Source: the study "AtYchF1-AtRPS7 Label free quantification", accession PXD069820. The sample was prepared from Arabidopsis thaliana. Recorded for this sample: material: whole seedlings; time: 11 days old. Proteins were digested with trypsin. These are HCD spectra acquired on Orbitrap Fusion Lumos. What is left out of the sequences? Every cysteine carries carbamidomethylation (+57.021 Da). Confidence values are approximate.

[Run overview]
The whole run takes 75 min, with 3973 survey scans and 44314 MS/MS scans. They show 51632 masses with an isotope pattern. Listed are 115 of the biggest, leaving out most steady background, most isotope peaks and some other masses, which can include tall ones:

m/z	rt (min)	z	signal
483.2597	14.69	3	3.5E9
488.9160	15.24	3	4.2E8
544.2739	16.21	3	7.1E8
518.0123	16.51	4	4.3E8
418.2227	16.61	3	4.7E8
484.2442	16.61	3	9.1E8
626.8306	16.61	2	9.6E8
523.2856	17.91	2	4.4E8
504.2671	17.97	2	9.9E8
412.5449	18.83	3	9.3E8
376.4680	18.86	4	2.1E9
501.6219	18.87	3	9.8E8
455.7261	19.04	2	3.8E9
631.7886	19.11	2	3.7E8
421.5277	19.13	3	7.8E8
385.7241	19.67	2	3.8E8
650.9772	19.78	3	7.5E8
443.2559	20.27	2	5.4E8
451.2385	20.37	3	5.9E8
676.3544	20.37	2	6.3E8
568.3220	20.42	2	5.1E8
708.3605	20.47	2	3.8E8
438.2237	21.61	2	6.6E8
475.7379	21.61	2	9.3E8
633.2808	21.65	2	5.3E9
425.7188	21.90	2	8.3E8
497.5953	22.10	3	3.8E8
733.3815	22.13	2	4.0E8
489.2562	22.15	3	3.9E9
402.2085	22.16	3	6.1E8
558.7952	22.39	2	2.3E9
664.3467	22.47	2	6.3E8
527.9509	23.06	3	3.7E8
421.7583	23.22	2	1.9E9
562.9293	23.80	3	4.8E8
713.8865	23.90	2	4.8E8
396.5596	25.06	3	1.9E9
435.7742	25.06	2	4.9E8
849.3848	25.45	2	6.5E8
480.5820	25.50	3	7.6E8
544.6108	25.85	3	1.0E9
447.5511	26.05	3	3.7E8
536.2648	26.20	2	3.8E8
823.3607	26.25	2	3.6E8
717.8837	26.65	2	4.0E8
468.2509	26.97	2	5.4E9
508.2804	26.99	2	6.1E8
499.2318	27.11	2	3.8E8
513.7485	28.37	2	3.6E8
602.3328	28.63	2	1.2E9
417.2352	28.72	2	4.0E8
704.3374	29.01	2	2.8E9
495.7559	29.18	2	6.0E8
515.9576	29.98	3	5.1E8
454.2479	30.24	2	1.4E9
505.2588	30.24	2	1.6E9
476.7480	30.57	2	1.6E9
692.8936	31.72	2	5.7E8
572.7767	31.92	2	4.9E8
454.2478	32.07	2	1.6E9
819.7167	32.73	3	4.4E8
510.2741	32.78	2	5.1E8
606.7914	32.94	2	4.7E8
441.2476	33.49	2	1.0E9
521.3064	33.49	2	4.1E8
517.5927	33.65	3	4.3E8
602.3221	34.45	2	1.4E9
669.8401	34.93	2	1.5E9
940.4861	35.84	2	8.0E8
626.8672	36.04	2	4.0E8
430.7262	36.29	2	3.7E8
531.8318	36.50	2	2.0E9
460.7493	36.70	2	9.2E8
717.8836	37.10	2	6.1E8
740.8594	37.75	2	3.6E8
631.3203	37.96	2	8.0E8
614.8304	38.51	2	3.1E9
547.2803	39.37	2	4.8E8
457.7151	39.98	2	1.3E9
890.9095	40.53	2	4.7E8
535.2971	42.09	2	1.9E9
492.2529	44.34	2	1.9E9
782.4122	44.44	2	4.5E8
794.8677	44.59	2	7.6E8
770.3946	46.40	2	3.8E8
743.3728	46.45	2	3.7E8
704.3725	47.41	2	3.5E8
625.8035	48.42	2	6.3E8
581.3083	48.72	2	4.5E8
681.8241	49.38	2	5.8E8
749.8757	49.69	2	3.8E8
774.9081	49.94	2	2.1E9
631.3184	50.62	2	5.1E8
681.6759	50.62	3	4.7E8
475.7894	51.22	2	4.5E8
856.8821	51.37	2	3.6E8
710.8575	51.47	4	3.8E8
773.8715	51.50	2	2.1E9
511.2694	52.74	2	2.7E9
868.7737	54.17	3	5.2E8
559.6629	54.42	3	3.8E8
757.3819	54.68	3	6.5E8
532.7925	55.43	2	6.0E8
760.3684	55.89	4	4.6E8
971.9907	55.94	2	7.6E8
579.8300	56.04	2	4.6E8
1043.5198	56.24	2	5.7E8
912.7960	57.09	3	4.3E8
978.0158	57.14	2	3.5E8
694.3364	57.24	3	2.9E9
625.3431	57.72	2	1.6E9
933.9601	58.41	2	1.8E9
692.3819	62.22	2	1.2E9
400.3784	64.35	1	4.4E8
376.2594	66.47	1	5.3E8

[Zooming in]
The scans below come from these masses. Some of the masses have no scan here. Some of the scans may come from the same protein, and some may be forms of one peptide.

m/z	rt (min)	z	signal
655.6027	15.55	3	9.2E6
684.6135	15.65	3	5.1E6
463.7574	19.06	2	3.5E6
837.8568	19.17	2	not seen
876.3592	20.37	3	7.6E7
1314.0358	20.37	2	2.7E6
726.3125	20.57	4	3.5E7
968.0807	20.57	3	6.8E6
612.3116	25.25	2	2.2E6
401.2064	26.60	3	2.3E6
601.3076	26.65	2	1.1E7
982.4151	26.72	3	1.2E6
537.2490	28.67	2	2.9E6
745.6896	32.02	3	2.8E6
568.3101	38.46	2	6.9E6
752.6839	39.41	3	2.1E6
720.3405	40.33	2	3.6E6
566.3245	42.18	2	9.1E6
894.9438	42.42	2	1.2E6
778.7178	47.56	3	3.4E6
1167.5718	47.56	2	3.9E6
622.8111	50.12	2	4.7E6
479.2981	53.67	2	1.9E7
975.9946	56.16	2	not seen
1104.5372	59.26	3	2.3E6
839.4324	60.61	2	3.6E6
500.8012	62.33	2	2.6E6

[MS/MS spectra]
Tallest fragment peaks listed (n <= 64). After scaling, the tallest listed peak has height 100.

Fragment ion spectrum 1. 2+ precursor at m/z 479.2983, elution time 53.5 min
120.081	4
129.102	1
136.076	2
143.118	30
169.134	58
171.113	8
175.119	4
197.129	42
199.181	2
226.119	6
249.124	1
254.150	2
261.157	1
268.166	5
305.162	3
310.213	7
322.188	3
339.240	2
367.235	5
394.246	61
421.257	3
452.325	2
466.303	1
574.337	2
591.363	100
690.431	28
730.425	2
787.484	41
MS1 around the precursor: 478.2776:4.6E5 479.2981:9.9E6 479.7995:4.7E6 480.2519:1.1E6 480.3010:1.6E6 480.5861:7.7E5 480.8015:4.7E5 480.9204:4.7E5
Identified fragments: {"y1 +R": 175.119, "y2 +F": 322.188, "y3 +V": 421.257, "y5 +LG": 591.363, "y6 +V": 690.431, "y7 +P": 787.484, "y7++": 394.246, "b2 +GL": 171.113, "b3 +P": 268.166, "b4 +V": 367.235, "y2-NH3": 305.162, "y5-NH3": 574.337, "a2": 143.118, "a4": 339.240, "int(PV-CO)": 169.134, "int(PV)": 197.129, "int(LPV)": 310.213, "int(PVLGV)": 466.303, "imm. F": 120.081}
ID: GLPVLGVFR, confident, 99%
Source protein: 3-ketoacyl-CoA thiolase 2, peroxisomal (PED1, Q56WD9)

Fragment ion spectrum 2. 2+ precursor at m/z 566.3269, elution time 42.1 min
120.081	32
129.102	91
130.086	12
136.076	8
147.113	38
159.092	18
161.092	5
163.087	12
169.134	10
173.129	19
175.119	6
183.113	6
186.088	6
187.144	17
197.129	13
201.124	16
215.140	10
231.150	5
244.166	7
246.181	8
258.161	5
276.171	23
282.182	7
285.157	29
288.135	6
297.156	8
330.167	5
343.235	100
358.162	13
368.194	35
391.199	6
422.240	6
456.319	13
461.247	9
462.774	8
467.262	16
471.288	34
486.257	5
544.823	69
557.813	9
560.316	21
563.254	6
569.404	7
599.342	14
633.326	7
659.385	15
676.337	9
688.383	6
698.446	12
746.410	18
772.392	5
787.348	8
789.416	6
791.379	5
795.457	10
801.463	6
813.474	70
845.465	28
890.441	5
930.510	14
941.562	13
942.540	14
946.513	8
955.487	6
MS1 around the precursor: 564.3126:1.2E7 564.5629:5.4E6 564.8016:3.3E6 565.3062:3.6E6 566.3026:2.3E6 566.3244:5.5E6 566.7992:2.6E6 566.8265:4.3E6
Identified fragments: {"y1 +K": 147.113, "y2 +V": 246.181, "y3 +P": 343.235, "y4 +I": 456.319, "y5 +I": 569.404, "y6 +E": 698.446, "y7 +D": 813.474, "y8 +K": 941.562, "y8++": 471.288, "b5": 676.337, "b6 +I": 789.416, "y1-H2O": 129.102, "y1-NH3": 130.086, "y7-H2O": 795.457, "y8-NH3++": 462.774, "b6-NH3": 772.392, "a1": 163.087, "precursor-NH3++": 557.813, "int(DEI)": 358.162, "int(KDEI)": 486.257, "imm. F": 120.081}
ID: [+43.0058]-FKDEIIPVK, probable, 85%
Source protein: 3-ketoacyl-CoA thiolase 2, peroxisomal (PED1, Q56WD9)

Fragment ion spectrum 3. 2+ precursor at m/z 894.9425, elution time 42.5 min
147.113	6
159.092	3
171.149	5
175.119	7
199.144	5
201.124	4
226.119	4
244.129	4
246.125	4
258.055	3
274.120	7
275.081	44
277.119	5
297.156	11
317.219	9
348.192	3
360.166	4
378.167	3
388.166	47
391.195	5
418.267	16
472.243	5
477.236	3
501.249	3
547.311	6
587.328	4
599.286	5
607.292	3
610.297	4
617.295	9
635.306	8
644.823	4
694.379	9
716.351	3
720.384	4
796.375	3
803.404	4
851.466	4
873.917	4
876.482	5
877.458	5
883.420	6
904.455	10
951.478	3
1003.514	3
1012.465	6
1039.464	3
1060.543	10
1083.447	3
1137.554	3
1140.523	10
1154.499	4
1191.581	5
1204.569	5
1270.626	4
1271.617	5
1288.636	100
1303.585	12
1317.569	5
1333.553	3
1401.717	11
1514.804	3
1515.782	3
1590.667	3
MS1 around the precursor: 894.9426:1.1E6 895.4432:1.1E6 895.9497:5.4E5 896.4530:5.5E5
Identified fragments: {"y1 +R": 175.119, "y5": 587.328, "y7 +SE": 803.404, "y8 +T": 904.455, "y9 +V": 1003.514, "y10 +G": 1060.543, "y11 +M": 1191.581, "y12 +P": 1288.636, "y12++": 644.823, "y13 +L": 1401.717, "y14 +L": 1514.804, "b2 +NC": 275.081, "b3 +L": 388.166, "b4 +L": 501.249, "y12-H2O": 1270.626, "y12-NH3": 1271.617, "b2-NH3": 258.055, "int(VT)": 201.124, "int(CL)": 274.120}
ID: NCLLPMGVTSENVAQR, confident, 99%
Source protein: 3-ketoacyl-CoA thiolase 2, peroxisomal (PED1, Q56WD9)

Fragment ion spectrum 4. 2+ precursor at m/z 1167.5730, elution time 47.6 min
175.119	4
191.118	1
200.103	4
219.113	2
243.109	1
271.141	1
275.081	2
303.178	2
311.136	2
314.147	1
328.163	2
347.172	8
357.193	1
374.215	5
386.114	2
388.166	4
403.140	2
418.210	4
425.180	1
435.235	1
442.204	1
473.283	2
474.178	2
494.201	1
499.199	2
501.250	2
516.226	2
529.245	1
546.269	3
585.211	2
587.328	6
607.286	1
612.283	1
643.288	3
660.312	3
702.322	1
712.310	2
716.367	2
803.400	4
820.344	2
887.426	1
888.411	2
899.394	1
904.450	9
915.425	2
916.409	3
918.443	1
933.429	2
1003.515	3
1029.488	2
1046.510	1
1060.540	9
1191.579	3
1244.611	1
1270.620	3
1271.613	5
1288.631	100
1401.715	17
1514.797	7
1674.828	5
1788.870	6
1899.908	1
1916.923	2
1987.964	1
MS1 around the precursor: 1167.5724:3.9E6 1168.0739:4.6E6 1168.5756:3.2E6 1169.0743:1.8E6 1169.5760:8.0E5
Relative to scan 3, this peptide measures about 545.26 Da heavier. Shared peaks include that scan's y7, y8, y9, y10, y11, y12, y13 and y14. Shifted by that mass: that scan's b2 to 820.344 (b7 here), b3 to 933.429 (b8 here), b4 to 1046.510 (b9 here).
Identified fragments: {"y1 +R": 175.119, "y2 +Q": 303.178, "y3 +A": 374.215, "y4 +V": 473.283, "y5 +N": 587.328, "y6 +E": 716.367, "y7 +S": 803.400, "y8 +T": 904.450, "y9 +V": 1003.515, "y10 +G": 1060.540, "y11 +M": 1191.579, "y12 +P": 1288.631, "y13 +L": 1401.715, "y14 +L": 1514.797, "y15 +C": 1674.828, "y16 +N": 1788.870, "y17 +Q": 1916.923, "y18 +A": 1987.964, "b2 +FA": 219.113, "b3 +Q": 347.172, "b4 +A": 418.210, "b5 +Q": 546.269, "b6 +N": 660.312, "b7 +C": 820.344, "b8 +L": 933.429, "b9 +L": 1046.510, "y3-NH3": 357.193, "y8-NH3": 887.426, "y12-H2O": 1270.620, "y12-NH3": 1271.613, "y17-NH3": 1899.908, "b5-NH3": 529.245, "b6-NH3": 643.288, "b8-H2O": 915.425, "b8-NH3": 916.409, "b9-NH3": 1029.488, "a2": 191.118, "int(AQ)": 200.103, "int(QN)": 243.109, "int(AQA)": 271.141, "int(NC)": 275.081, "int(AQN)": 314.147, "int(QAQ)": 328.163, "int(NCL)": 388.166, "int(QNC)": 403.140, "int(QAQN)": 442.204, "int(AQNC)": 474.178, "int(NCLL)": 501.250, "int(QNCL)": 516.226}
ID: FAQAQNCLLPMGVTSENVAQR, confident, 99%
Source protein: 3-ketoacyl-CoA thiolase 2, peroxisomal (PED1, Q56WD9)

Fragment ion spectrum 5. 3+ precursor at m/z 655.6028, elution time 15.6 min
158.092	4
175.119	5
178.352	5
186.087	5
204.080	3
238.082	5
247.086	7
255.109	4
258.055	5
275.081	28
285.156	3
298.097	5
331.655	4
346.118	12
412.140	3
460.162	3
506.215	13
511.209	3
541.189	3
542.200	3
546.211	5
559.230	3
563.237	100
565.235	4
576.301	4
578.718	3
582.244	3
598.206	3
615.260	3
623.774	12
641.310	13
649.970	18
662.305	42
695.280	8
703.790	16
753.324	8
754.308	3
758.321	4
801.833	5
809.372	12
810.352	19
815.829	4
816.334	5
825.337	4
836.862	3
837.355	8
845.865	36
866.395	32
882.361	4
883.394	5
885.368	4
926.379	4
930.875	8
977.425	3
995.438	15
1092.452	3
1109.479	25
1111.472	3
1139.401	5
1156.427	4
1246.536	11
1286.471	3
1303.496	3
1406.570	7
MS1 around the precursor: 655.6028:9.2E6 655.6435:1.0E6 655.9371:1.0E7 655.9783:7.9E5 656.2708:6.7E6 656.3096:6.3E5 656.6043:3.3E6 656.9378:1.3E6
Identified fragments: {"y1 +R": 175.119, "y4 +GNC": 506.215, "y5 +G": 563.237, "y6 +V": 662.305, "y6++": 331.655, "y7 +F": 809.372, "y8 +G": 866.395, "y9 +E": 995.438, "y10 +N": 1109.479, "y11 +H": 1246.536, "y11++": 623.774, "y12 +C": 1406.570, "y12++": 703.790, "y13++ +V": 753.324, "y14++ +N": 810.352, "y15++ +A": 845.865, "b2 +NC": 275.081, "b3 +A": 346.118, "b4 +N": 460.162, "b5 +V": 559.230, "b10": 1156.427, "b10++": 578.718, "b11 +F": 1303.496, "b15++": 815.829, "y1-NH3": 158.092, "y5-NH3": 546.211, "y9-H2O": 977.425, "y10-NH3": 1092.452, "y11-NH3++": 615.260, "y12-NH3++": 695.280, "y14-NH3++": 801.833, "y15-H2O++": 836.862, "y15-NH3++": 837.355, "b2-NH3": 258.055, "b5-NH3": 542.200, "b10-NH3": 1139.401, "b11-NH3": 1286.471, "a2": 247.086, "int(AN)": 186.087, "int(ANV)": 285.156, "int(CH)": 298.097, "int(CHN)": 412.140, "int(NVCH)": 511.209, "b15++ iso1": 816.334}
ID: NCANVCHNEGFVGGNCR, confident, 99%
Source protein: Defensin-like protein 2 (PDF2.2, Q39182)

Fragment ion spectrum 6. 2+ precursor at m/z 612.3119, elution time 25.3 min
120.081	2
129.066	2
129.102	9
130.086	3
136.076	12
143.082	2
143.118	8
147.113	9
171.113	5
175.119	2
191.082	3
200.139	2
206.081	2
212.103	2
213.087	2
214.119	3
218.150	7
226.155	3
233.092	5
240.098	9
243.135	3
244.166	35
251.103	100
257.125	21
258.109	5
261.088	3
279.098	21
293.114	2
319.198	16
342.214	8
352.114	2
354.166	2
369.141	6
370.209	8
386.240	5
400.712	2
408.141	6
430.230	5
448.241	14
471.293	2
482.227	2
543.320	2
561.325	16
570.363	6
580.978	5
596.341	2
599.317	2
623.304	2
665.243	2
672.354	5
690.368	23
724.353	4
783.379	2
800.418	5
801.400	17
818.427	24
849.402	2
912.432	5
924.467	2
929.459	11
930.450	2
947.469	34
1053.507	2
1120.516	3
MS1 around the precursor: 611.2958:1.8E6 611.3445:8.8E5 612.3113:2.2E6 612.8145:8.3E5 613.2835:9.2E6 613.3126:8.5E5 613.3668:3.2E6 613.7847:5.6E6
Identified fragments: {"y1 +K": 147.113, "y2 +P": 244.166, "y5 +TYD": 623.304, "y6 +T": 724.353, "y8 +TV": 924.467, "y9 +E": 1053.507, "b2 +GI": 171.113, "y1-H2O": 129.102, "y1-NH3": 130.086, "y2-H2O": 226.155, "y6-NH3++": 354.166, "a2": 143.118, "imm. Y": 136.076}
ID: GIETVTTYDPK, confident, 99%
Source protein: Acyl-coenzyme A oxidase 3, peroxisomal (ACX3, P0CZ23)

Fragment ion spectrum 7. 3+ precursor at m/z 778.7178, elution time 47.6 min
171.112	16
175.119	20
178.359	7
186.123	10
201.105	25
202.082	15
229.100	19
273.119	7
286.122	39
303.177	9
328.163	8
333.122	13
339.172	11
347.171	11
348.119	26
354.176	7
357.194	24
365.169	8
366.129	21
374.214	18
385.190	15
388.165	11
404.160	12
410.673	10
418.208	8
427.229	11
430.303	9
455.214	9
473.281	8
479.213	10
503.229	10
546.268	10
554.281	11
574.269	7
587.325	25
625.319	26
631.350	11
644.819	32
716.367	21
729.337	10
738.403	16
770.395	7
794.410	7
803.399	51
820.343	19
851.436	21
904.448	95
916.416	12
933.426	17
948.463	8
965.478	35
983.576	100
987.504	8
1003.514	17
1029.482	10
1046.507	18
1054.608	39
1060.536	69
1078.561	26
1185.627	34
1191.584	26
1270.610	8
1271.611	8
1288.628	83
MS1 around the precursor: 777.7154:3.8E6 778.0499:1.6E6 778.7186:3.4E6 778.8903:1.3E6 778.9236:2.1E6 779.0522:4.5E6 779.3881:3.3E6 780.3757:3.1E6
The same neutral mass as scan 4, in a different charge state and at about the same time. Recurring here: scan 4's y5, y6, y7, y8, y9, y10, y11 and y12.
Identified fragments: {"y1 +R": 175.119, "y2 +Q": 303.177, "y3 +A": 374.214, "y4 +V": 473.281, "y5 +N": 587.325, "y6 +E": 716.367, "y7 +S": 803.399, "y8 +T": 904.448, "y9 +V": 1003.514, "y10 +G": 1060.536, "y11 +M": 1191.584, "y12 +P": 1288.628, "y12++": 644.819, "b3 +FAQ": 347.171, "b4 +A": 418.208, "b5 +Q": 546.268, "b7 +NC": 820.343, "b8 +L": 933.426, "b9 +L": 1046.507, "y12-H2O": 1270.610, "y12-NH3": 1271.611, "b2-H2O": 201.105, "b9-NH3": 1029.482, "int(PM)": 229.100, "int(PMG)": 286.122, "int(QAQ)": 328.163, "int(PMGV)": 385.190, "int(NCL)": 388.165}
ID: FAQAQNCLLPMGVTSENVAQR, confident, 99%
Source protein: 3-ketoacyl-CoA thiolase 2, peroxisomal (PED1, Q56WD9)
Probably co-isolated: VASNMAPDLEVAIVK (2+, m/z 778.92): b2 171.112, y4 430.303, b5 503.229, b6 574.269, y9 983.576, y10 1054.608

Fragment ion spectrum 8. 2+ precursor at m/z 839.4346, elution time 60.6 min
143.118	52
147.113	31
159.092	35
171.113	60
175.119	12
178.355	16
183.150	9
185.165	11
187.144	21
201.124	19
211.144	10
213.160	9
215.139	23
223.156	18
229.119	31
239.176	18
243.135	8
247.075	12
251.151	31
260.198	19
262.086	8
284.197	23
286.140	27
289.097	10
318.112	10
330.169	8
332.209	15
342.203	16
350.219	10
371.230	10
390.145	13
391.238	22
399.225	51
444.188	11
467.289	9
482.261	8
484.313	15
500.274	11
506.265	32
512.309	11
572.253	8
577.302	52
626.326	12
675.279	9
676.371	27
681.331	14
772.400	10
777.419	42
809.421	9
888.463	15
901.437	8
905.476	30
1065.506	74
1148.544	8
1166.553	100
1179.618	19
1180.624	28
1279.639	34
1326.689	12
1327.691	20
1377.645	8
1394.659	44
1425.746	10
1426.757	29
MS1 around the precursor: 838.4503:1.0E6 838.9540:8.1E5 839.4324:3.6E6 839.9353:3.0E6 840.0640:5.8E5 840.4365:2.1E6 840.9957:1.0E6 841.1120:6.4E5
Identified fragments: {"y1 +K": 147.113, "y2 +I": 260.198, "y3 +M": 391.238, "y4 +D": 506.265, "y5 +A": 577.302, "y6 +V": 676.371, "y7 +T": 777.419, "y8 +Q": 905.476, "y9 +C": 1065.506, "y10 +T": 1166.553, "y11 +L": 1279.639, "y12 +D": 1394.659, "b2 +GL": 171.113, "b3 +L": 284.197, "b4 +D": 399.225, "b5 +L": 512.309, "y10-H2O": 1148.544, "y12-NH3": 1377.645, "a2": 143.118, "a4": 371.230, "a5": 484.313, "int(LT-CO)": 187.144, "int(TV)": 201.124, "int(LT)": 215.139, "int(LD)": 229.119, "int(DM)": 247.075, "int(TC)": 262.086, "int(VAD)": 286.140, "int(CQ)": 289.097, "int(ADM)": 318.112, "int(DLT)": 330.169, "int(LLD)": 342.203, "int(TCQ)": 390.145}
ID: GLLDLTCQTVADMIK, confident, 99%
Source protein: SKP1-like protein 1B (SKP1B, Q9FHW7)

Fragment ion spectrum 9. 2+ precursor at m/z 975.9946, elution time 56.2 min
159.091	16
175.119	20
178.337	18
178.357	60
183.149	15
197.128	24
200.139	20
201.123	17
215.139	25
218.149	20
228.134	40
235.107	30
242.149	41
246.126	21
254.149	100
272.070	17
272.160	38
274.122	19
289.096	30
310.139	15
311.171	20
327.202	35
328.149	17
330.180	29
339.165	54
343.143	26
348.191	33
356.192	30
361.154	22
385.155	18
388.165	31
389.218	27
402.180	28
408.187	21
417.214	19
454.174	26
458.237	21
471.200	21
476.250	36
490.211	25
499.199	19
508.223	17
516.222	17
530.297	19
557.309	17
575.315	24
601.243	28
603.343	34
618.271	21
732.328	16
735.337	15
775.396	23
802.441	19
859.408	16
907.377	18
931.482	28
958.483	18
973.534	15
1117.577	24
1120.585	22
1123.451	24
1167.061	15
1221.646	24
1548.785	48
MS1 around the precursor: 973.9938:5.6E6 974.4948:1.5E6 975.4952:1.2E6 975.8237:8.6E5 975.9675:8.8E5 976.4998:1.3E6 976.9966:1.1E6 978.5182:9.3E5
Identified fragments: {"y2 +AK": 218.149, "y6": 603.343, "y9 +EQI": 973.534, "y10 +F": 1120.585, "y11 +T": 1221.646, "y14 +PTE": 1548.785, "b2 +LT": 215.139, "b3 +G": 272.160, "y2-H2O": 200.139, "y2-NH3": 201.123, "b2-H2O": 197.128, "b3-H2O": 254.149, "int(AVA)": 242.149, "int(PTE-H2O)": 310.139, "int(PTE)": 328.149}
ID: LTGMPTETFEQISQAVAK, probable, 90%
Source protein: Ribokinase (RBSK, A1A6H3)

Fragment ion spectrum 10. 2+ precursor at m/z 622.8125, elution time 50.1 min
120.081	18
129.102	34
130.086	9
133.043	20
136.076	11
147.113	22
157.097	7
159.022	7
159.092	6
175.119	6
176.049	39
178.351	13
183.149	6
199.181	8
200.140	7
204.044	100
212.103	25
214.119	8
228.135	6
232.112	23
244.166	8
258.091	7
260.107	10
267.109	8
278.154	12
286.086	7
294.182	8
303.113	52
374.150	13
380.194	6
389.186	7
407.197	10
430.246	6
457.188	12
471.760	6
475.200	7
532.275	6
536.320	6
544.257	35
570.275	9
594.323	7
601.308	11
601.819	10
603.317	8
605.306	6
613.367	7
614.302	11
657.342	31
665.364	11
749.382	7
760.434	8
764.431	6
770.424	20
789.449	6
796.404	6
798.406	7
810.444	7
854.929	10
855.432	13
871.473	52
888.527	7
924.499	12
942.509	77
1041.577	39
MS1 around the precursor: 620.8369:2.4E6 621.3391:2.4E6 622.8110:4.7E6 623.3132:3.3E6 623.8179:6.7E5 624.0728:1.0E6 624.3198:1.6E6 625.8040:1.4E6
Identified fragments: {"y1 +K": 147.113, "y2 +M": 278.154, "y3 +E": 407.197, "y4 +H": 544.257, "y5 +L": 657.342, "y6 +L": 770.424, "y7 +T": 871.473, "y8 +A": 942.509, "y8++": 471.760, "y9 +V": 1041.577, "b1 +[+43.0058]-C": 204.044, "b2 +V": 303.113, "b3 +A": 374.150, "b4 +T": 475.200, "y1-H2O": 129.102, "y1-NH3": 130.086, "y3-H2O": 389.186, "y8-H2O": 924.499, "b4-H2O": 457.188, "b5-H2O": 570.275, "a1": 176.049, "precursor-NH3++": 614.302, "int(HE)": 267.109, "int(LHE)": 380.194, "imm. C(cam)": 133.043}
ID: [+43.0058]-CVATLLHEMK, probable, 90%
Source protein: 3-ketoacyl-CoA thiolase 2, peroxisomal (PED1, Q56WD9) (or a close relative)

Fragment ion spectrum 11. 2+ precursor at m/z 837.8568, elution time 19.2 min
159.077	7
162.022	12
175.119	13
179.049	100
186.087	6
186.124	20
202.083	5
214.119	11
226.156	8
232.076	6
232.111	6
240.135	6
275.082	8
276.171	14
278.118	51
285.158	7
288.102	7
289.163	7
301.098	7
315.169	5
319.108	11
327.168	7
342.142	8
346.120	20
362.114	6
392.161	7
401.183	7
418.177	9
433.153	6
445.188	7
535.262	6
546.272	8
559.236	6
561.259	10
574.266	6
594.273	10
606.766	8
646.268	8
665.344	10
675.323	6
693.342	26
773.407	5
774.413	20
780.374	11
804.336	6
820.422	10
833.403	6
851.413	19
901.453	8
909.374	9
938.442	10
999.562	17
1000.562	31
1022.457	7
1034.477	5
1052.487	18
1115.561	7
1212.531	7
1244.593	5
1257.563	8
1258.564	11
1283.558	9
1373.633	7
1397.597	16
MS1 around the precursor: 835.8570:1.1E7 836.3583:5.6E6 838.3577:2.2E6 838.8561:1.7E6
Identified fragments: {"y1 +C": 179.049, "y2 +V": 278.118, "y3 +N": 392.161, "b2 +FK": 276.171, "b5 +GTC": 594.273, "b6 +V": 693.342, "b7 +S": 780.374, "b8 +A": 851.413, "b9 +S": 938.442, "b10 +N": 1052.487, "b11++ +C": 606.766, "b12 +A": 1283.558, "b13 +N": 1397.597, "y4-H2O": 445.188, "b8-H2O": 833.403, "b10-H2O": 1034.477, "a6": 665.344, "int(GT)": 159.077, "int(AN)": 186.087, "int(KG)": 186.124, "int(SN)": 202.083, "int(NV)": 214.119, "int(CA)": 232.076, "int(NC)": 275.082, "int(ANV)": 285.158, "int(GTC-H2O)": 301.098, "int(GTC)": 319.108, "int(NCA)": 346.120, "int(SNC)": 362.114, "int(GTCV)": 418.177, "int(ASNC)": 433.153}
ID: FKGTCVSASNCANVC, confident, 99%
Source protein: Defensin-like protein 2 (PDF2.2, Q39182)

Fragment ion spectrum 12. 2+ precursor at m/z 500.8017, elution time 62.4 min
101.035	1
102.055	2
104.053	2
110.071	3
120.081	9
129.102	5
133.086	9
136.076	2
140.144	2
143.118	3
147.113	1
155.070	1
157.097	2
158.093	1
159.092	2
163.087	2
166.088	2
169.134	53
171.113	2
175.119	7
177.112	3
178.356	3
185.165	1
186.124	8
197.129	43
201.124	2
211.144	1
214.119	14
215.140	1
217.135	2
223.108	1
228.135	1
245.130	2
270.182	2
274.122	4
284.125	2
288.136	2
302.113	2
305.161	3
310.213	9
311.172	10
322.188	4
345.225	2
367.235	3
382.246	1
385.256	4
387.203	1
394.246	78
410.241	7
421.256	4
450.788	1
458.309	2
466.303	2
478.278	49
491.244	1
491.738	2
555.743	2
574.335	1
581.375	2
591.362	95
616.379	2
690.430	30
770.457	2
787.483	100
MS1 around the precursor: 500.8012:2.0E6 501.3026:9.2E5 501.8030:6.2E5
Against scan 1, the neutral mass is about 43.01 Da heavier. Shared peaks include that scan's y1, y2, y3, y5, y6, y7 and y7++. Shifted by that mass: that scan's b2 to 214.119, b3 to 311.172, b4 to 410.241.
Identified fragments: {"y1 +R": 175.119, "y2 +F": 322.188, "y3 +V": 421.256, "y4 +G": 478.278, "y5 +L": 591.362, "y6 +V": 690.430, "y7 +P": 787.483, "y7++": 394.246, "y8++ +L": 450.788, "b1 +[+43.0058]-G": 101.035, "b2 +L": 214.119, "b3 +P": 311.172, "b4 +V": 410.241, "y1-NH3": 158.093, "y2-NH3": 305.161, "y5-NH3": 574.335, "y7-NH3": 770.457, "a2": 186.124, "a4": 382.246, "int(GV-CO)": 129.102, "int(LG-CO)": 143.118, "int(GV)": 157.097, "int(PV-CO)": 169.134, "int(LG)": 171.113, "int(PV)": 197.129, "int(LP)": 211.144, "int(VLG)": 270.182, "int(LPV)": 310.213, "int(PVLG)": 367.235, "int(PVLGV)": 466.303, "imm. F": 120.081}
ID: [+43.0058]-GLPVLGVFR, probable, 90%
Source protein: 3-ketoacyl-CoA thiolase 2, peroxisomal (PED1, Q56WD9)

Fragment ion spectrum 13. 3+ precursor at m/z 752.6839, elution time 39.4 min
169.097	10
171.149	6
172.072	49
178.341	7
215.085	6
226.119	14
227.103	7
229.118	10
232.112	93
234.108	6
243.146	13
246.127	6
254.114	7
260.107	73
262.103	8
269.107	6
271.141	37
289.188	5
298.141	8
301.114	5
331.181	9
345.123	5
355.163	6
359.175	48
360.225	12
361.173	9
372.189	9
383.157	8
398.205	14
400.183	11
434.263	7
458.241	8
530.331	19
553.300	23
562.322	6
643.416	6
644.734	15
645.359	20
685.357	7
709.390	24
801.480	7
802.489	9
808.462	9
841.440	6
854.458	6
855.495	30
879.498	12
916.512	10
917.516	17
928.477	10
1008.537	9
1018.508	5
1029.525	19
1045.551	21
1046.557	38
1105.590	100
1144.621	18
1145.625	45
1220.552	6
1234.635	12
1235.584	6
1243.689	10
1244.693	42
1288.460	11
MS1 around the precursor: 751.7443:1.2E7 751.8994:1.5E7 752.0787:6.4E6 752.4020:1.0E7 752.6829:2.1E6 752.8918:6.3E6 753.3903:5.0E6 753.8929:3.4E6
Identified fragments: {"y4": 434.263, "y6 +PN": 645.359, "y8 +PL": 855.495, "b2 +HM": 269.107, "b11": 1288.460, "b11++": 644.734}
ID: HMIEDDCTDNGIPLPNVTSK, probable, 90%
Source protein: SKP1-like protein 1B (SKP1B, Q9FHW7)
Probably co-isolated: CVVVEDSAIGLAAAK (2+, m/z 751.90): b2 260.107, y3 289.188, b3 359.175, y4 360.225, b4 458.241, y6 530.331, y7 643.416, y9 801.480, y10 916.512, y11 1045.551, y12 1144.621, y13 1243.689

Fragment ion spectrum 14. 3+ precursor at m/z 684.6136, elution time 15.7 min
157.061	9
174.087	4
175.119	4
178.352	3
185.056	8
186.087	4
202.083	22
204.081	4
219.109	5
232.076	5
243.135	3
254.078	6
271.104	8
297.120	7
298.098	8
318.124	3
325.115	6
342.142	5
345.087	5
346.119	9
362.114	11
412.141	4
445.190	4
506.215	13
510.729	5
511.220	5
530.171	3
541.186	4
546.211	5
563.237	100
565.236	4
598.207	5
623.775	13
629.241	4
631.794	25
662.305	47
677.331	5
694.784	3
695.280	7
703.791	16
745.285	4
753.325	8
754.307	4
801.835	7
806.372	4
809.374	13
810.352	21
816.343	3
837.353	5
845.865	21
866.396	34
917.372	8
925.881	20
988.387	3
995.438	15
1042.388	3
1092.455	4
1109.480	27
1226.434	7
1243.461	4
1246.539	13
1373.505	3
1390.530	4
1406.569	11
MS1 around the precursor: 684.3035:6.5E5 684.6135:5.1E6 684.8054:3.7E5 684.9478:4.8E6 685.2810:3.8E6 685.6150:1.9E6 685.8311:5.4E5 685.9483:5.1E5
Compared with scan 5, the neutral mass is about 87.03 Da heavier. The peaks in common include that scan's y10, y11, y11++, y12, y12++, y13++, y14++ and y15++. Shifted by that mass: scan 5's b2 to 362.114 (b3 here), b10 to 1243.461 (b11 here), b11 to 1390.530 (b12 here).
Identified fragments: {"y1 +R": 175.119, "y4 +GNC": 506.215, "y5 +G": 563.237, "y6 +V": 662.305, "y7 +F": 809.374, "y8 +G": 866.396, "y9 +E": 995.438, "y10 +N": 1109.480, "y11 +H": 1246.539, "y11++": 623.775, "y12 +C": 1406.569, "y12++": 703.791, "y13++ +V": 753.325, "y14++ +N": 810.352, "y15++ +A": 845.865, "y16++ +C": 925.881, "b2 +SN": 202.083, "b3 +C": 362.114, "b11": 1243.461, "b12 +F": 1390.530, "y2-NH3": 318.124, "y5-NH3": 546.211, "y10-NH3": 1092.455, "y12-H2O++": 694.784, "y12-NH3++": 695.280, "y14-NH3++": 801.835, "y15-NH3++": 837.353, "y16-NH3++": 917.372, "b2-NH3": 185.056, "b3-NH3": 345.087, "b5-NH3": 530.171, "b6-NH3": 629.241, "b11-NH3": 1226.434, "b12-NH3": 1373.505, "a2": 174.087, "int(AN)": 186.087, "int(CA-CO)": 204.081, "int(CA)": 232.076, "int(CH)": 298.098, "int(NCA)": 346.119, "int(CHN)": 412.141, "int(CANV)": 445.190, "int(CHNE)": 541.186}
ID: SNCANVCHNEGFVGGNCR, confident, 99%
Source protein: Defensin-like protein 2 (PDF2.2, Q39182)

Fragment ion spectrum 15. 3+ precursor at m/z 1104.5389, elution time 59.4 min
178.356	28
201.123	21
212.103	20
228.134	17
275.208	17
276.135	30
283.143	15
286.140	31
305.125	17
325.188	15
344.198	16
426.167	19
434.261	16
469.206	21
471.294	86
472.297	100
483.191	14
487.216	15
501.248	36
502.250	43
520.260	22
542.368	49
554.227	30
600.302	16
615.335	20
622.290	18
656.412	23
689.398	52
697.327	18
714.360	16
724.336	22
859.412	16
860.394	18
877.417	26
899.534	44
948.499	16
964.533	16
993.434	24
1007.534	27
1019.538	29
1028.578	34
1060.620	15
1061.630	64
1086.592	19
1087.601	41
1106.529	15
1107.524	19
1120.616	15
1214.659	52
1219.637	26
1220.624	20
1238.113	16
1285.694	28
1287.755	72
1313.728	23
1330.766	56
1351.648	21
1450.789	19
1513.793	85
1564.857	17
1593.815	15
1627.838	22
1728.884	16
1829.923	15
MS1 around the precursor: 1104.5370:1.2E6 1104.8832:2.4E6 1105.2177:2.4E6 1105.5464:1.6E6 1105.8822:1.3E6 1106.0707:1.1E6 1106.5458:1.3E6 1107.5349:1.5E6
Identified fragments: {"y2 +KK": 275.208, "y5 +PAV": 542.368, "y6 +N": 656.412, "y9 +GSV": 899.534, "y10 +E": 1028.578, "y11 +W": 1214.659, "y12 +A": 1285.694, "y14 +PM": 1513.793, "y15 +N": 1627.838, "y16 +T": 1728.884, "y17 +T": 1829.923, "y24++": 1238.113, "b3 +AGF": 276.135, "b5 +YD": 554.227, "b7 +IG": 724.336, "b14": 1351.648, "int(GIG)": 228.134, "int(NPA)": 283.143, "int(DIG)": 286.140, "int(FYD)": 426.167, "int(GFYD)": 483.191}
ID: AGFYDIGIGAGLESMTTNPMAWEGSVNPAVKK, confident, 99%
Source protein: 3-ketoacyl-CoA thiolase 2, peroxisomal (PED1, Q56WD9)

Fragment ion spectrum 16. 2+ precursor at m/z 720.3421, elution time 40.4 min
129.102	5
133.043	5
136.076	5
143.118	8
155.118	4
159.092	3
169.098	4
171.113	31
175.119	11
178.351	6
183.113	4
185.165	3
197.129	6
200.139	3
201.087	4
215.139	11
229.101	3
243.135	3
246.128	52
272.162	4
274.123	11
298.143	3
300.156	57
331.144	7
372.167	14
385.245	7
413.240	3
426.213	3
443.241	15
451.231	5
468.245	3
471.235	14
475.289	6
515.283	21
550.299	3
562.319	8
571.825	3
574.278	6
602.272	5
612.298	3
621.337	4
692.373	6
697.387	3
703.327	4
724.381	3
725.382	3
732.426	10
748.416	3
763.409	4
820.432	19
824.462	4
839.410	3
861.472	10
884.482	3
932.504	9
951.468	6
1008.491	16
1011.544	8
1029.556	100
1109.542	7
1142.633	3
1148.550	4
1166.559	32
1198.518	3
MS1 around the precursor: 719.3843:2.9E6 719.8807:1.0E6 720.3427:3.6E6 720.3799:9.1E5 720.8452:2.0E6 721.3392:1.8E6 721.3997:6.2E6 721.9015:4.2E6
Identified fragments: {"y1 +R": 175.119, "y3 +FE": 451.231, "y4 +V": 550.299, "y5 +A": 621.337, "y6 +A": 692.373, "y7 +A": 763.409, "y8 +G": 820.432, "y9 +M": 951.468, "y10 +G": 1008.491, "y11 +T": 1109.542, "y12 +G": 1166.559, "b2 +CI": 274.123, "b3 +G": 331.144, "y12-H2O": 1148.550, "a1": 133.043, "a2": 246.128, "int(IGT)": 272.162}
ID: CIGTGMGAAAVFER, confident, 99%
Source protein: 3-ketoacyl-CoA thiolase 2, peroxisomal (PED1, Q56WD9) (or a close relative)

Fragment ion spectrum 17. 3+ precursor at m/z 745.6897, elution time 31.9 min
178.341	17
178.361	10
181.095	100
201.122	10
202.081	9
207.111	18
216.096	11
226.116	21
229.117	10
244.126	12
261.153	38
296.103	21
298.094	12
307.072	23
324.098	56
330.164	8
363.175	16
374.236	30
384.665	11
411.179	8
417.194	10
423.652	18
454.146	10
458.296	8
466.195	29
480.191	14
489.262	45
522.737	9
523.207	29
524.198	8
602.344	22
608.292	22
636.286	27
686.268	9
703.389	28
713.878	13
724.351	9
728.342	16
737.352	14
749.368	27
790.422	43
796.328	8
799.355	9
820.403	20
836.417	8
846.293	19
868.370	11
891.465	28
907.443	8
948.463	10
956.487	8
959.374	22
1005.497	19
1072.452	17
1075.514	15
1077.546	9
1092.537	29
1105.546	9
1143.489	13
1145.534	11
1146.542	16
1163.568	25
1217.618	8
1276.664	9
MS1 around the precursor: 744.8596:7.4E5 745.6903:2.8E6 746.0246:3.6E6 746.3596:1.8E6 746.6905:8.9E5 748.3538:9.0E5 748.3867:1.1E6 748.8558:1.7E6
Identified fragments: {"y2 +NK": 261.153, "y3 +L": 374.236, "y4 +D": 489.262, "y5 +I": 602.344, "y6 +T": 703.389, "y7 +S": 790.422, "y8 +T": 891.465, "y9 +N": 1005.497, "y10 +S": 1092.537, "y11 +A": 1163.568, "y12 +L": 1276.664, "b2 +YC": 324.098, "b5 +PQH": 686.268, "b6 +C": 846.293, "b6++": 423.652, "b7 +I": 959.374, "b7++": 480.191, "b8 +L": 1072.452, "b9 +A": 1143.489, "y2-NH3": 244.126, "y10-NH3": 1075.514, "y11-NH3": 1146.542, "a2": 296.103, "int(ID-CO)": 201.122, "int(SN)": 202.081, "int(NT)": 216.096, "int(PQ)": 226.116, "int(ID)": 229.117, "int(HC)": 298.094, "int(TID)": 330.164, "int(PQH)": 363.175, "int(HCI)": 411.179, "int(STID)": 417.194, "int(CPQH)": 523.207, "int(PQHCI)": 636.286, "int(PQHCIL)": 749.368}
ID: YCPQHCILASNTSTIDLNK, confident, 99%
Source protein: Peroxisomal fatty acid beta-oxidation multifunctional protein MFP2 (MFP2, Q9ZPI5)

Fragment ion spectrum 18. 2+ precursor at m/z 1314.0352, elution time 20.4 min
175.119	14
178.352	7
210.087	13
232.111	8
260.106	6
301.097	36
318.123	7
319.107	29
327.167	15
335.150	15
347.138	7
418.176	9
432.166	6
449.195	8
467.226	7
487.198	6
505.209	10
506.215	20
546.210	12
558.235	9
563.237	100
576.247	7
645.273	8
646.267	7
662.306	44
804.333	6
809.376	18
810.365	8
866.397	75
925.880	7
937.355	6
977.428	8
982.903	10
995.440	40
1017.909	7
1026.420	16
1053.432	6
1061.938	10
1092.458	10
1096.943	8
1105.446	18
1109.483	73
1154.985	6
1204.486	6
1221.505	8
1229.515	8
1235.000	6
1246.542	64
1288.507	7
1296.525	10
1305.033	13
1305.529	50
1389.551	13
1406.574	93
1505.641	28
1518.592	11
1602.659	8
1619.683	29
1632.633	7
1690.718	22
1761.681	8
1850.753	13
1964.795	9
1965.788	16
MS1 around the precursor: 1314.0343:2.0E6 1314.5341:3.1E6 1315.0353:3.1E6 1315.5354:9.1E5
Relative to scan 14, the neutral mass is about 575.24 Da heavier. Recurring here: scan 14's y6, y7, y8, y9, y10, y11, y12 and y16++. Moved by the same mass: scan 14's b3 to 937.355 (b9 here).
Identified fragments: {"y1 +R": 175.119, "y2 +C": 335.150, "y3 +N": 449.195, "y4 +G": 506.215, "y5 +G": 563.237, "y6 +V": 662.306, "y7 +F": 809.376, "y8 +G": 866.397, "y9 +E": 995.440, "y10 +N": 1109.483, "y11 +H": 1246.542, "y12 +C": 1406.574, "y13 +V": 1505.641, "y14 +N": 1619.683, "y15 +A": 1690.718, "y16 +C": 1850.753, "y16++": 925.880, "y17 +N": 1964.795, "y17++": 982.903, "y18++ +S": 1026.420, "y19++ +A": 1061.938, "y20++ +S": 1105.446, "y21++ +V": 1154.985, "y22++ +C": 1235.000, "b3 +GTC": 319.107, "b4 +V": 418.176, "b5 +S": 505.209, "b6 +A": 576.247, "b9 +SNC": 937.355, "b12 +ANV": 1221.505, "b14 +CH": 1518.592, "b15 +N": 1632.633, "b16 +E": 1761.681, "y2-NH3": 318.123, "y3-NH3": 432.166, "y5-NH3": 546.210, "y9-H2O": 977.428, "y10-NH3": 1092.458, "y11-NH3": 1229.515, "y12-NH3": 1389.551, "y14-NH3": 1602.659, "y18-NH3++": 1017.909, "y19-NH3++": 1053.432, "y20-NH3++": 1096.943, "b3-H2O": 301.097, "b5-H2O": 487.198, "b6-H2O": 558.235, "b7-H2O": 645.273, "b12-NH3": 1204.486, "precursor-H2O++": 1305.033, "precursor-NH3++": 1305.529, "int(CV-CO)": 232.111, "int(CV)": 260.106, "int(CVS)": 347.138, "y17 iso1": 1965.788}
ID: GTCVSASNCANVCHNEGFVGGNCR, confident, 99%
Source protein: Defensin-like protein 2 (PDF2.2, Q39182)

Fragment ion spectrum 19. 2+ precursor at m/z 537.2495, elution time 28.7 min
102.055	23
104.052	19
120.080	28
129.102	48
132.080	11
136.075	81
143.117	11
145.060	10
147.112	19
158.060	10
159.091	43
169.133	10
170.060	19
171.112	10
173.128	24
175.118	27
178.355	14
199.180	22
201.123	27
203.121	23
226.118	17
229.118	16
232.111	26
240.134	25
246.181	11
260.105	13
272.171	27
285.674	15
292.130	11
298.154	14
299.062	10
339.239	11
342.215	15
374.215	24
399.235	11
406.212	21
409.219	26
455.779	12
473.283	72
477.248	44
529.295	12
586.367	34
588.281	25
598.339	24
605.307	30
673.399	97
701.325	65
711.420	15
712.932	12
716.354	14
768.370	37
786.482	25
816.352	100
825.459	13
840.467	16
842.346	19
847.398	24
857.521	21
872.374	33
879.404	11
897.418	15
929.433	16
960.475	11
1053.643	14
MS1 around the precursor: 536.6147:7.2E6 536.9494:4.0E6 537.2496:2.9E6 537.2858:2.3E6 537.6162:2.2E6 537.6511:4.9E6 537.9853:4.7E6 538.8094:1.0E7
Identified fragments: {"y1 +R": 175.118, "y3 +SF": 409.219, "y5 +YE": 701.325, "y6 +D": 816.352, "y7 +L": 929.433, "b2 +GS": 145.060, "b3-H2O": 240.134, "imm. E": 102.055, "imm. F": 120.080, "imm. Y": 136.075}
ID: GSLDYESFR, confident, 99%
Source protein: Peroxisomal fatty acid beta-oxidation multifunctional protein MFP2 (MFP2, Q9ZPI5)
Probably co-isolated: CVKPLLEYQACVK (3+, m/z 536.61): y1 147.112, y2 246.181, b2 260.105, y3 406.212, y4 477.248, b5 598.339, y5 605.307, b6 711.420, y6 768.370, b7 840.467, y7 897.418

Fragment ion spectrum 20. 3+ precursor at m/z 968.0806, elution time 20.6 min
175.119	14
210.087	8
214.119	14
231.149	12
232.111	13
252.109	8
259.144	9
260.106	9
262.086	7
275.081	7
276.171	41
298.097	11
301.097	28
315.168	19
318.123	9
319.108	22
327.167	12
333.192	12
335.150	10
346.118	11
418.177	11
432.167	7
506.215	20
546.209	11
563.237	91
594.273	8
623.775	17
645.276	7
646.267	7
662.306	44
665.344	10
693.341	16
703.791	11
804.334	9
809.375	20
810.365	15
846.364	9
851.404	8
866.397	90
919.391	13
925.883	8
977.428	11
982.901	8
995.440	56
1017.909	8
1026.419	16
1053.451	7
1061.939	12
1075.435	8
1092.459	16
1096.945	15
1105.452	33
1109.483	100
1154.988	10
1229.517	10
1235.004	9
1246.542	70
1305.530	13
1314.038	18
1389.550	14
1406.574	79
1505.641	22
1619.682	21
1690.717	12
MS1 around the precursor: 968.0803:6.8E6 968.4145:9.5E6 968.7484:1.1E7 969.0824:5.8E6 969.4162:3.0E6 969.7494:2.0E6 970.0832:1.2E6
Against scan 18, the neutral mass is about 275.16 Da heavier. Recurring here: that scan's y15, y16++, y17++, y18++, y19++, y20++, y21++ and y22++. Shifted by that mass: that scan's b3 to 594.273 (b5 here), b4 to 693.341 (b6 here), b6 to 851.404 (b8 here).
Identified fragments: {"y1 +R": 175.119, "y2 +C": 335.150, "y4 +GN": 506.215, "y5 +G": 563.237, "y6 +V": 662.306, "y7 +F": 809.375, "y8 +G": 866.397, "y9 +E": 995.440, "y10 +N": 1109.483, "y11 +H": 1246.542, "y11++": 623.775, "y12 +C": 1406.574, "y12++": 703.791, "y13 +V": 1505.641, "y14 +N": 1619.682, "y15 +A": 1690.717, "y16++ +C": 925.883, "y17++ +N": 982.901, "y18++ +S": 1026.419, "y19++ +A": 1061.939, "y20++ +S": 1105.452, "y21++ +V": 1154.988, "y22++ +C": 1235.004, "y24++ +GT": 1314.038, "b2 +FK": 276.171, "b3 +G": 333.192, "b5 +TC": 594.273, "b6 +V": 693.341, "b8 +SA": 851.404, "y2-NH3": 318.123, "y3-NH3": 432.167, "y5-NH3": 546.209, "y6-NH3": 645.276, "y9-H2O": 977.428, "y10-NH3": 1092.459, "y11-NH3": 1229.517, "y12-NH3": 1389.550, "y18-NH3++": 1017.909, "y20-NH3++": 1096.945, "y24-NH3++": 1305.530, "b2-NH3": 259.144, "a6": 665.344, "int(NV)": 214.119, "int(CV-CO)": 232.111, "int(HN)": 252.109, "int(CV)": 260.106, "int(TC)": 262.086, "int(NC)": 275.081, "int(CH)": 298.097, "int(GTC-H2O)": 301.097, "int(GTC)": 319.108, "int(NCA)": 346.118, "int(GTCV)": 418.177}
ID: FKGTCVSASNCANVCHNEGFVGGNCR, confident, 99%
Source protein: Defensin-like protein 2 (PDF2.2, Q39182)

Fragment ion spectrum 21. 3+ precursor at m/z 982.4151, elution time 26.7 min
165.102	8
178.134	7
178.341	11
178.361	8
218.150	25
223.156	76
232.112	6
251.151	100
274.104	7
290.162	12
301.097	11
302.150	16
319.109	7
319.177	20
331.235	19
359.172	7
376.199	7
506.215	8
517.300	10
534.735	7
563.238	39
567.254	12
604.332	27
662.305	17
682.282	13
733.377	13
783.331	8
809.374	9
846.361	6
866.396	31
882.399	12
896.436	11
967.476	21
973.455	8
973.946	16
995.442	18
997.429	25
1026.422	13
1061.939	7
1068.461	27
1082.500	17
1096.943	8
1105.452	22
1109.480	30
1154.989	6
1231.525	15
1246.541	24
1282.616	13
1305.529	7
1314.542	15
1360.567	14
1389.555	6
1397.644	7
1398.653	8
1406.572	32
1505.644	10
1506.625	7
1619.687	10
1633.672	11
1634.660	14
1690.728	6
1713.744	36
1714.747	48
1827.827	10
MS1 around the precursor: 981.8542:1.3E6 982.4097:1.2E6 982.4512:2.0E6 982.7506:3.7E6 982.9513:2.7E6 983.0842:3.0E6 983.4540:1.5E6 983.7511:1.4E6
Relative to scan 20, this peptide measures about 43.00 Da heavier. Recurring here: scan 20's y12, y13, y14, y15, y18++, y19++, y20++ and y21++. Moved by the same mass: that scan's b2 to 319.177, b3 to 376.199.
Identified fragments: {"y4": 506.215, "y5 +G": 563.238, "y6 +V": 662.305, "y7 +F": 809.374, "y8 +G": 866.396, "y9 +E": 995.442, "y10 +N": 1109.480, "y11 +H": 1246.541, "y12 +C": 1406.572, "y13 +V": 1505.644, "y14 +N": 1619.687, "y15 +A": 1690.728, "y18++ +SNC": 1026.422, "y19++ +A": 1061.939, "y20++ +S": 1105.452, "y21++ +V": 1154.989, "b2 +FK[+43.0058]": 319.177, "b3 +G": 376.199, "y12-NH3": 1389.555, "y20-NH3++": 1096.943, "y24-NH3++": 1305.529, "b2-NH3": 302.150, "b3-NH3": 359.172, "int(GTC-H2O)": 301.097, "int(GTC)": 319.109}
ID: FK[+43.0058]GTCVSASNCANVCHNEGFVGGNCR, likely, 75%; else [+43.0058]-FKGTCVSASNCANVCHNEGFVGGNCR, unlikely, 10%
Source protein: Defensin-like protein 2 (PDF2.2, Q39182)

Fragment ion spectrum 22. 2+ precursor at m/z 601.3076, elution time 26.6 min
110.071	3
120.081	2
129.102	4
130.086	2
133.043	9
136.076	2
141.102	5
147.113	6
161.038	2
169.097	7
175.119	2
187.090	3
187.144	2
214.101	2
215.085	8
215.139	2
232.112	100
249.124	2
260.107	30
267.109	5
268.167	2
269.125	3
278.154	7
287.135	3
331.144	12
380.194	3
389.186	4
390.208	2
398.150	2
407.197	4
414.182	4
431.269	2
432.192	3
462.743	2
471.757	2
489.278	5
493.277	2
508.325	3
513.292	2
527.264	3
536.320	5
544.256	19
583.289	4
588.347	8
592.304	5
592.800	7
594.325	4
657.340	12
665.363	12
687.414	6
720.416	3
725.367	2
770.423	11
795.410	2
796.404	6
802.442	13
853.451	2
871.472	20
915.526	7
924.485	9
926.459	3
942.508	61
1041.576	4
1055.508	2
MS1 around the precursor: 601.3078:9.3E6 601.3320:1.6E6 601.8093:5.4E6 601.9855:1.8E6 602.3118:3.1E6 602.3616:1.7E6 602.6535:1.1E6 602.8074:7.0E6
Against scan 10, the neutral mass is about 43.01 Da lighter. Shared peaks include that scan's y3, y4, y5, y6, y7, y8, y8++ and y9. Shifted by that mass: that scan's b2 to 260.107, b3 to 331.144, b4 to 432.192.
Identified fragments: {"y1 +K": 147.113, "y2 +M": 278.154, "y3 +E": 407.197, "y4 +H": 544.256, "y5 +L": 657.340, "y6 +L": 770.423, "y7 +T": 871.472, "y8 +A": 942.508, "y8++": 471.757, "y9 +V": 1041.576, "b2 +CV": 260.107, "b3 +A": 331.144, "b4 +T": 432.192, "b9": 1055.508, "y1-H2O": 129.102, "y1-NH3": 130.086, "y3-H2O": 389.186, "b4-H2O": 414.182, "b5-H2O": 527.264, "a1": 133.043, "a2": 232.112, "precursor-H2O++": 592.304, "precursor-NH3++": 592.800, "int(TL-CO)": 187.144, "int(TL)": 215.139, "int(HE)": 267.109, "int(LHE)": 380.194, "int(HEM)": 398.150, "int(LLHE)": 493.277, "imm. H": 110.071}
ID: CVATLLHEMK, confident, 99%
Source protein: 3-ketoacyl-CoA thiolase 2, peroxisomal (PED1, Q56WD9) (or a close relative)
Probably co-isolated: ASQLDVVVTNR (2+, m/z 601.33): y1 175.119, b3 287.135, y3 390.208, y4 489.278, y5 588.347, y6 687.414, y7 802.442, y8 915.526

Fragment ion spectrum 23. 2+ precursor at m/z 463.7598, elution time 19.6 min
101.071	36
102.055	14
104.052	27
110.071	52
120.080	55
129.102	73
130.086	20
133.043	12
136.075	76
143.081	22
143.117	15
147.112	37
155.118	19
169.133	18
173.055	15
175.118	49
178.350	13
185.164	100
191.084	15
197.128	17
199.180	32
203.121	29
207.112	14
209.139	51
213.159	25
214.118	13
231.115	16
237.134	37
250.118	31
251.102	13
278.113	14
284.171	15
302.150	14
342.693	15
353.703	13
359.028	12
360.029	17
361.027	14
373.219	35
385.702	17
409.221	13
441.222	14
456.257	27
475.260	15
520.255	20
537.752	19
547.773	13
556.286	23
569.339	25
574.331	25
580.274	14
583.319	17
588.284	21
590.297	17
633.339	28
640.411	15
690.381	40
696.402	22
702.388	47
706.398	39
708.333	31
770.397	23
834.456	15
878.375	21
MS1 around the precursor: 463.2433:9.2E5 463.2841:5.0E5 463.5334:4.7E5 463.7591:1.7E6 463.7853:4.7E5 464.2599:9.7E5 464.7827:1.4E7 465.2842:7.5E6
Identified fragments: {"y1 +K": 147.112, "y2 +H": 284.171, "y5 +ALD": 583.319, "y6 +I": 696.402, "b2 +VM": 231.115, "y1-H2O": 129.102, "y1-NH3": 130.086, "a2": 203.121, "imm. M": 104.052, "imm. H": 110.071}
ID: VMIALDHK, probable, 90%
Source protein: hypothetical protein (AT9943_LOCUS13791, A0A7G2EVJ2)
Probably co-isolated: LVNYQHLM[+15.9949]PTR (3+, m/z 463.24): y1 175.118, b2 213.159, y3 373.219, y4 520.255, y5 633.339, y6 770.397

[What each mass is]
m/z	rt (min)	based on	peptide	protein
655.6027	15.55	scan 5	NCANVCHNEGFVGGNCR	PDF2.2
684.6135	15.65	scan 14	SNCANVCHNEGFVGGNCR	PDF2.2
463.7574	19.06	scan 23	VMIALDHK	hypothetical protein (A0A7G2EVJ2)
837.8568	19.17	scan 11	FKGTCVSASNCANVC	PDF2.2
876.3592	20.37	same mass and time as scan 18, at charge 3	GTCVSASNCANVCHNEGFVGGNCR	PDF2.2
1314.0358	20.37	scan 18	GTCVSASNCANVCHNEGFVGGNCR	PDF2.2
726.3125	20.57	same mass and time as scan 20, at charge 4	FKGTCVSASNCANVCHNEGFVGGNCR	PDF2.2
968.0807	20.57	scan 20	FKGTCVSASNCANVCHNEGFVGGNCR	PDF2.2
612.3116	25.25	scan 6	GIETVTTYDPK	ACX3
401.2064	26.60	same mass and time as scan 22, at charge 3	CVATLLHEMK	PED1 (or a close relative)
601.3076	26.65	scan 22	CVATLLHEMK	PED1 (or a close relative)
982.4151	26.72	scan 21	FK[+43.0058]GTCVSASNCANVCHNEGFVGGNCR (site uncertain)	PDF2.2
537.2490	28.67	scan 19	GSLDYESFR	MFP2
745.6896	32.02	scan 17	YCPQHCILASNTSTIDLNK	MFP2
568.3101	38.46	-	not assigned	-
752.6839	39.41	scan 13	HMIEDDCTDNGIPLPNVTSK	SKP1B
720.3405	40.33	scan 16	CIGTGMGAAAVFER	PED1 (or a close relative)
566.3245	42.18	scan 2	[+43.0058]-FKDEIIPVK	PED1
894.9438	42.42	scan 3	NCLLPMGVTSENVAQR	PED1
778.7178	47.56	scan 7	FAQAQNCLLPMGVTSENVAQR	PED1
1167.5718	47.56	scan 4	FAQAQNCLLPMGVTSENVAQR	PED1
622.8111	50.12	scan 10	[+43.0058]-CVATLLHEMK	PED1 (or a close relative)
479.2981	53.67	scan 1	GLPVLGVFR	PED1
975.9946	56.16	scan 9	LTGMPTETFEQISQAVAK	RBSK
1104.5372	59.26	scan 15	AGFYDIGIGAGLESMTTNPMAWEGSVNPAVKK	PED1
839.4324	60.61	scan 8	GLLDLTCQTVADMIK	SKP1B
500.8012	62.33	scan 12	[+43.0058]-GLPVLGVFR	PED1

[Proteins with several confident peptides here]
- Scans 1, 2, 3, 4, 7, 10, 12, 15, 16 and 22: 7 peptides of 3-ketoacyl-CoA thiolase 2, peroxisomal (PED1, Q56WD9). These scans cover residues 154-206, 234-242, 313-321, 402-411 and 425-438 of its 462 residues. 2 of the peptides could also come from a close relative.
- Scans 5, 11, 14, 18, 20 and 21: 5 peptides of Defensin-like protein 2 (PDF2.2, Q39182). These scans cover residues 40-65 of its 77 residues.
- Scans 8 and 13: 2 peptides of SKP1-like protein 1B (SKP1B, Q9FHW7). These scans cover residues 32-51 and 123-137 of its 171 residues.
- Scans 17 and 19: 2 peptides of Peroxisomal fatty acid beta-oxidation multifunctional protein MFP2 (MFP2, Q9ZPI5). These scans cover residues 382-390 and 416-434 of its 725 residues.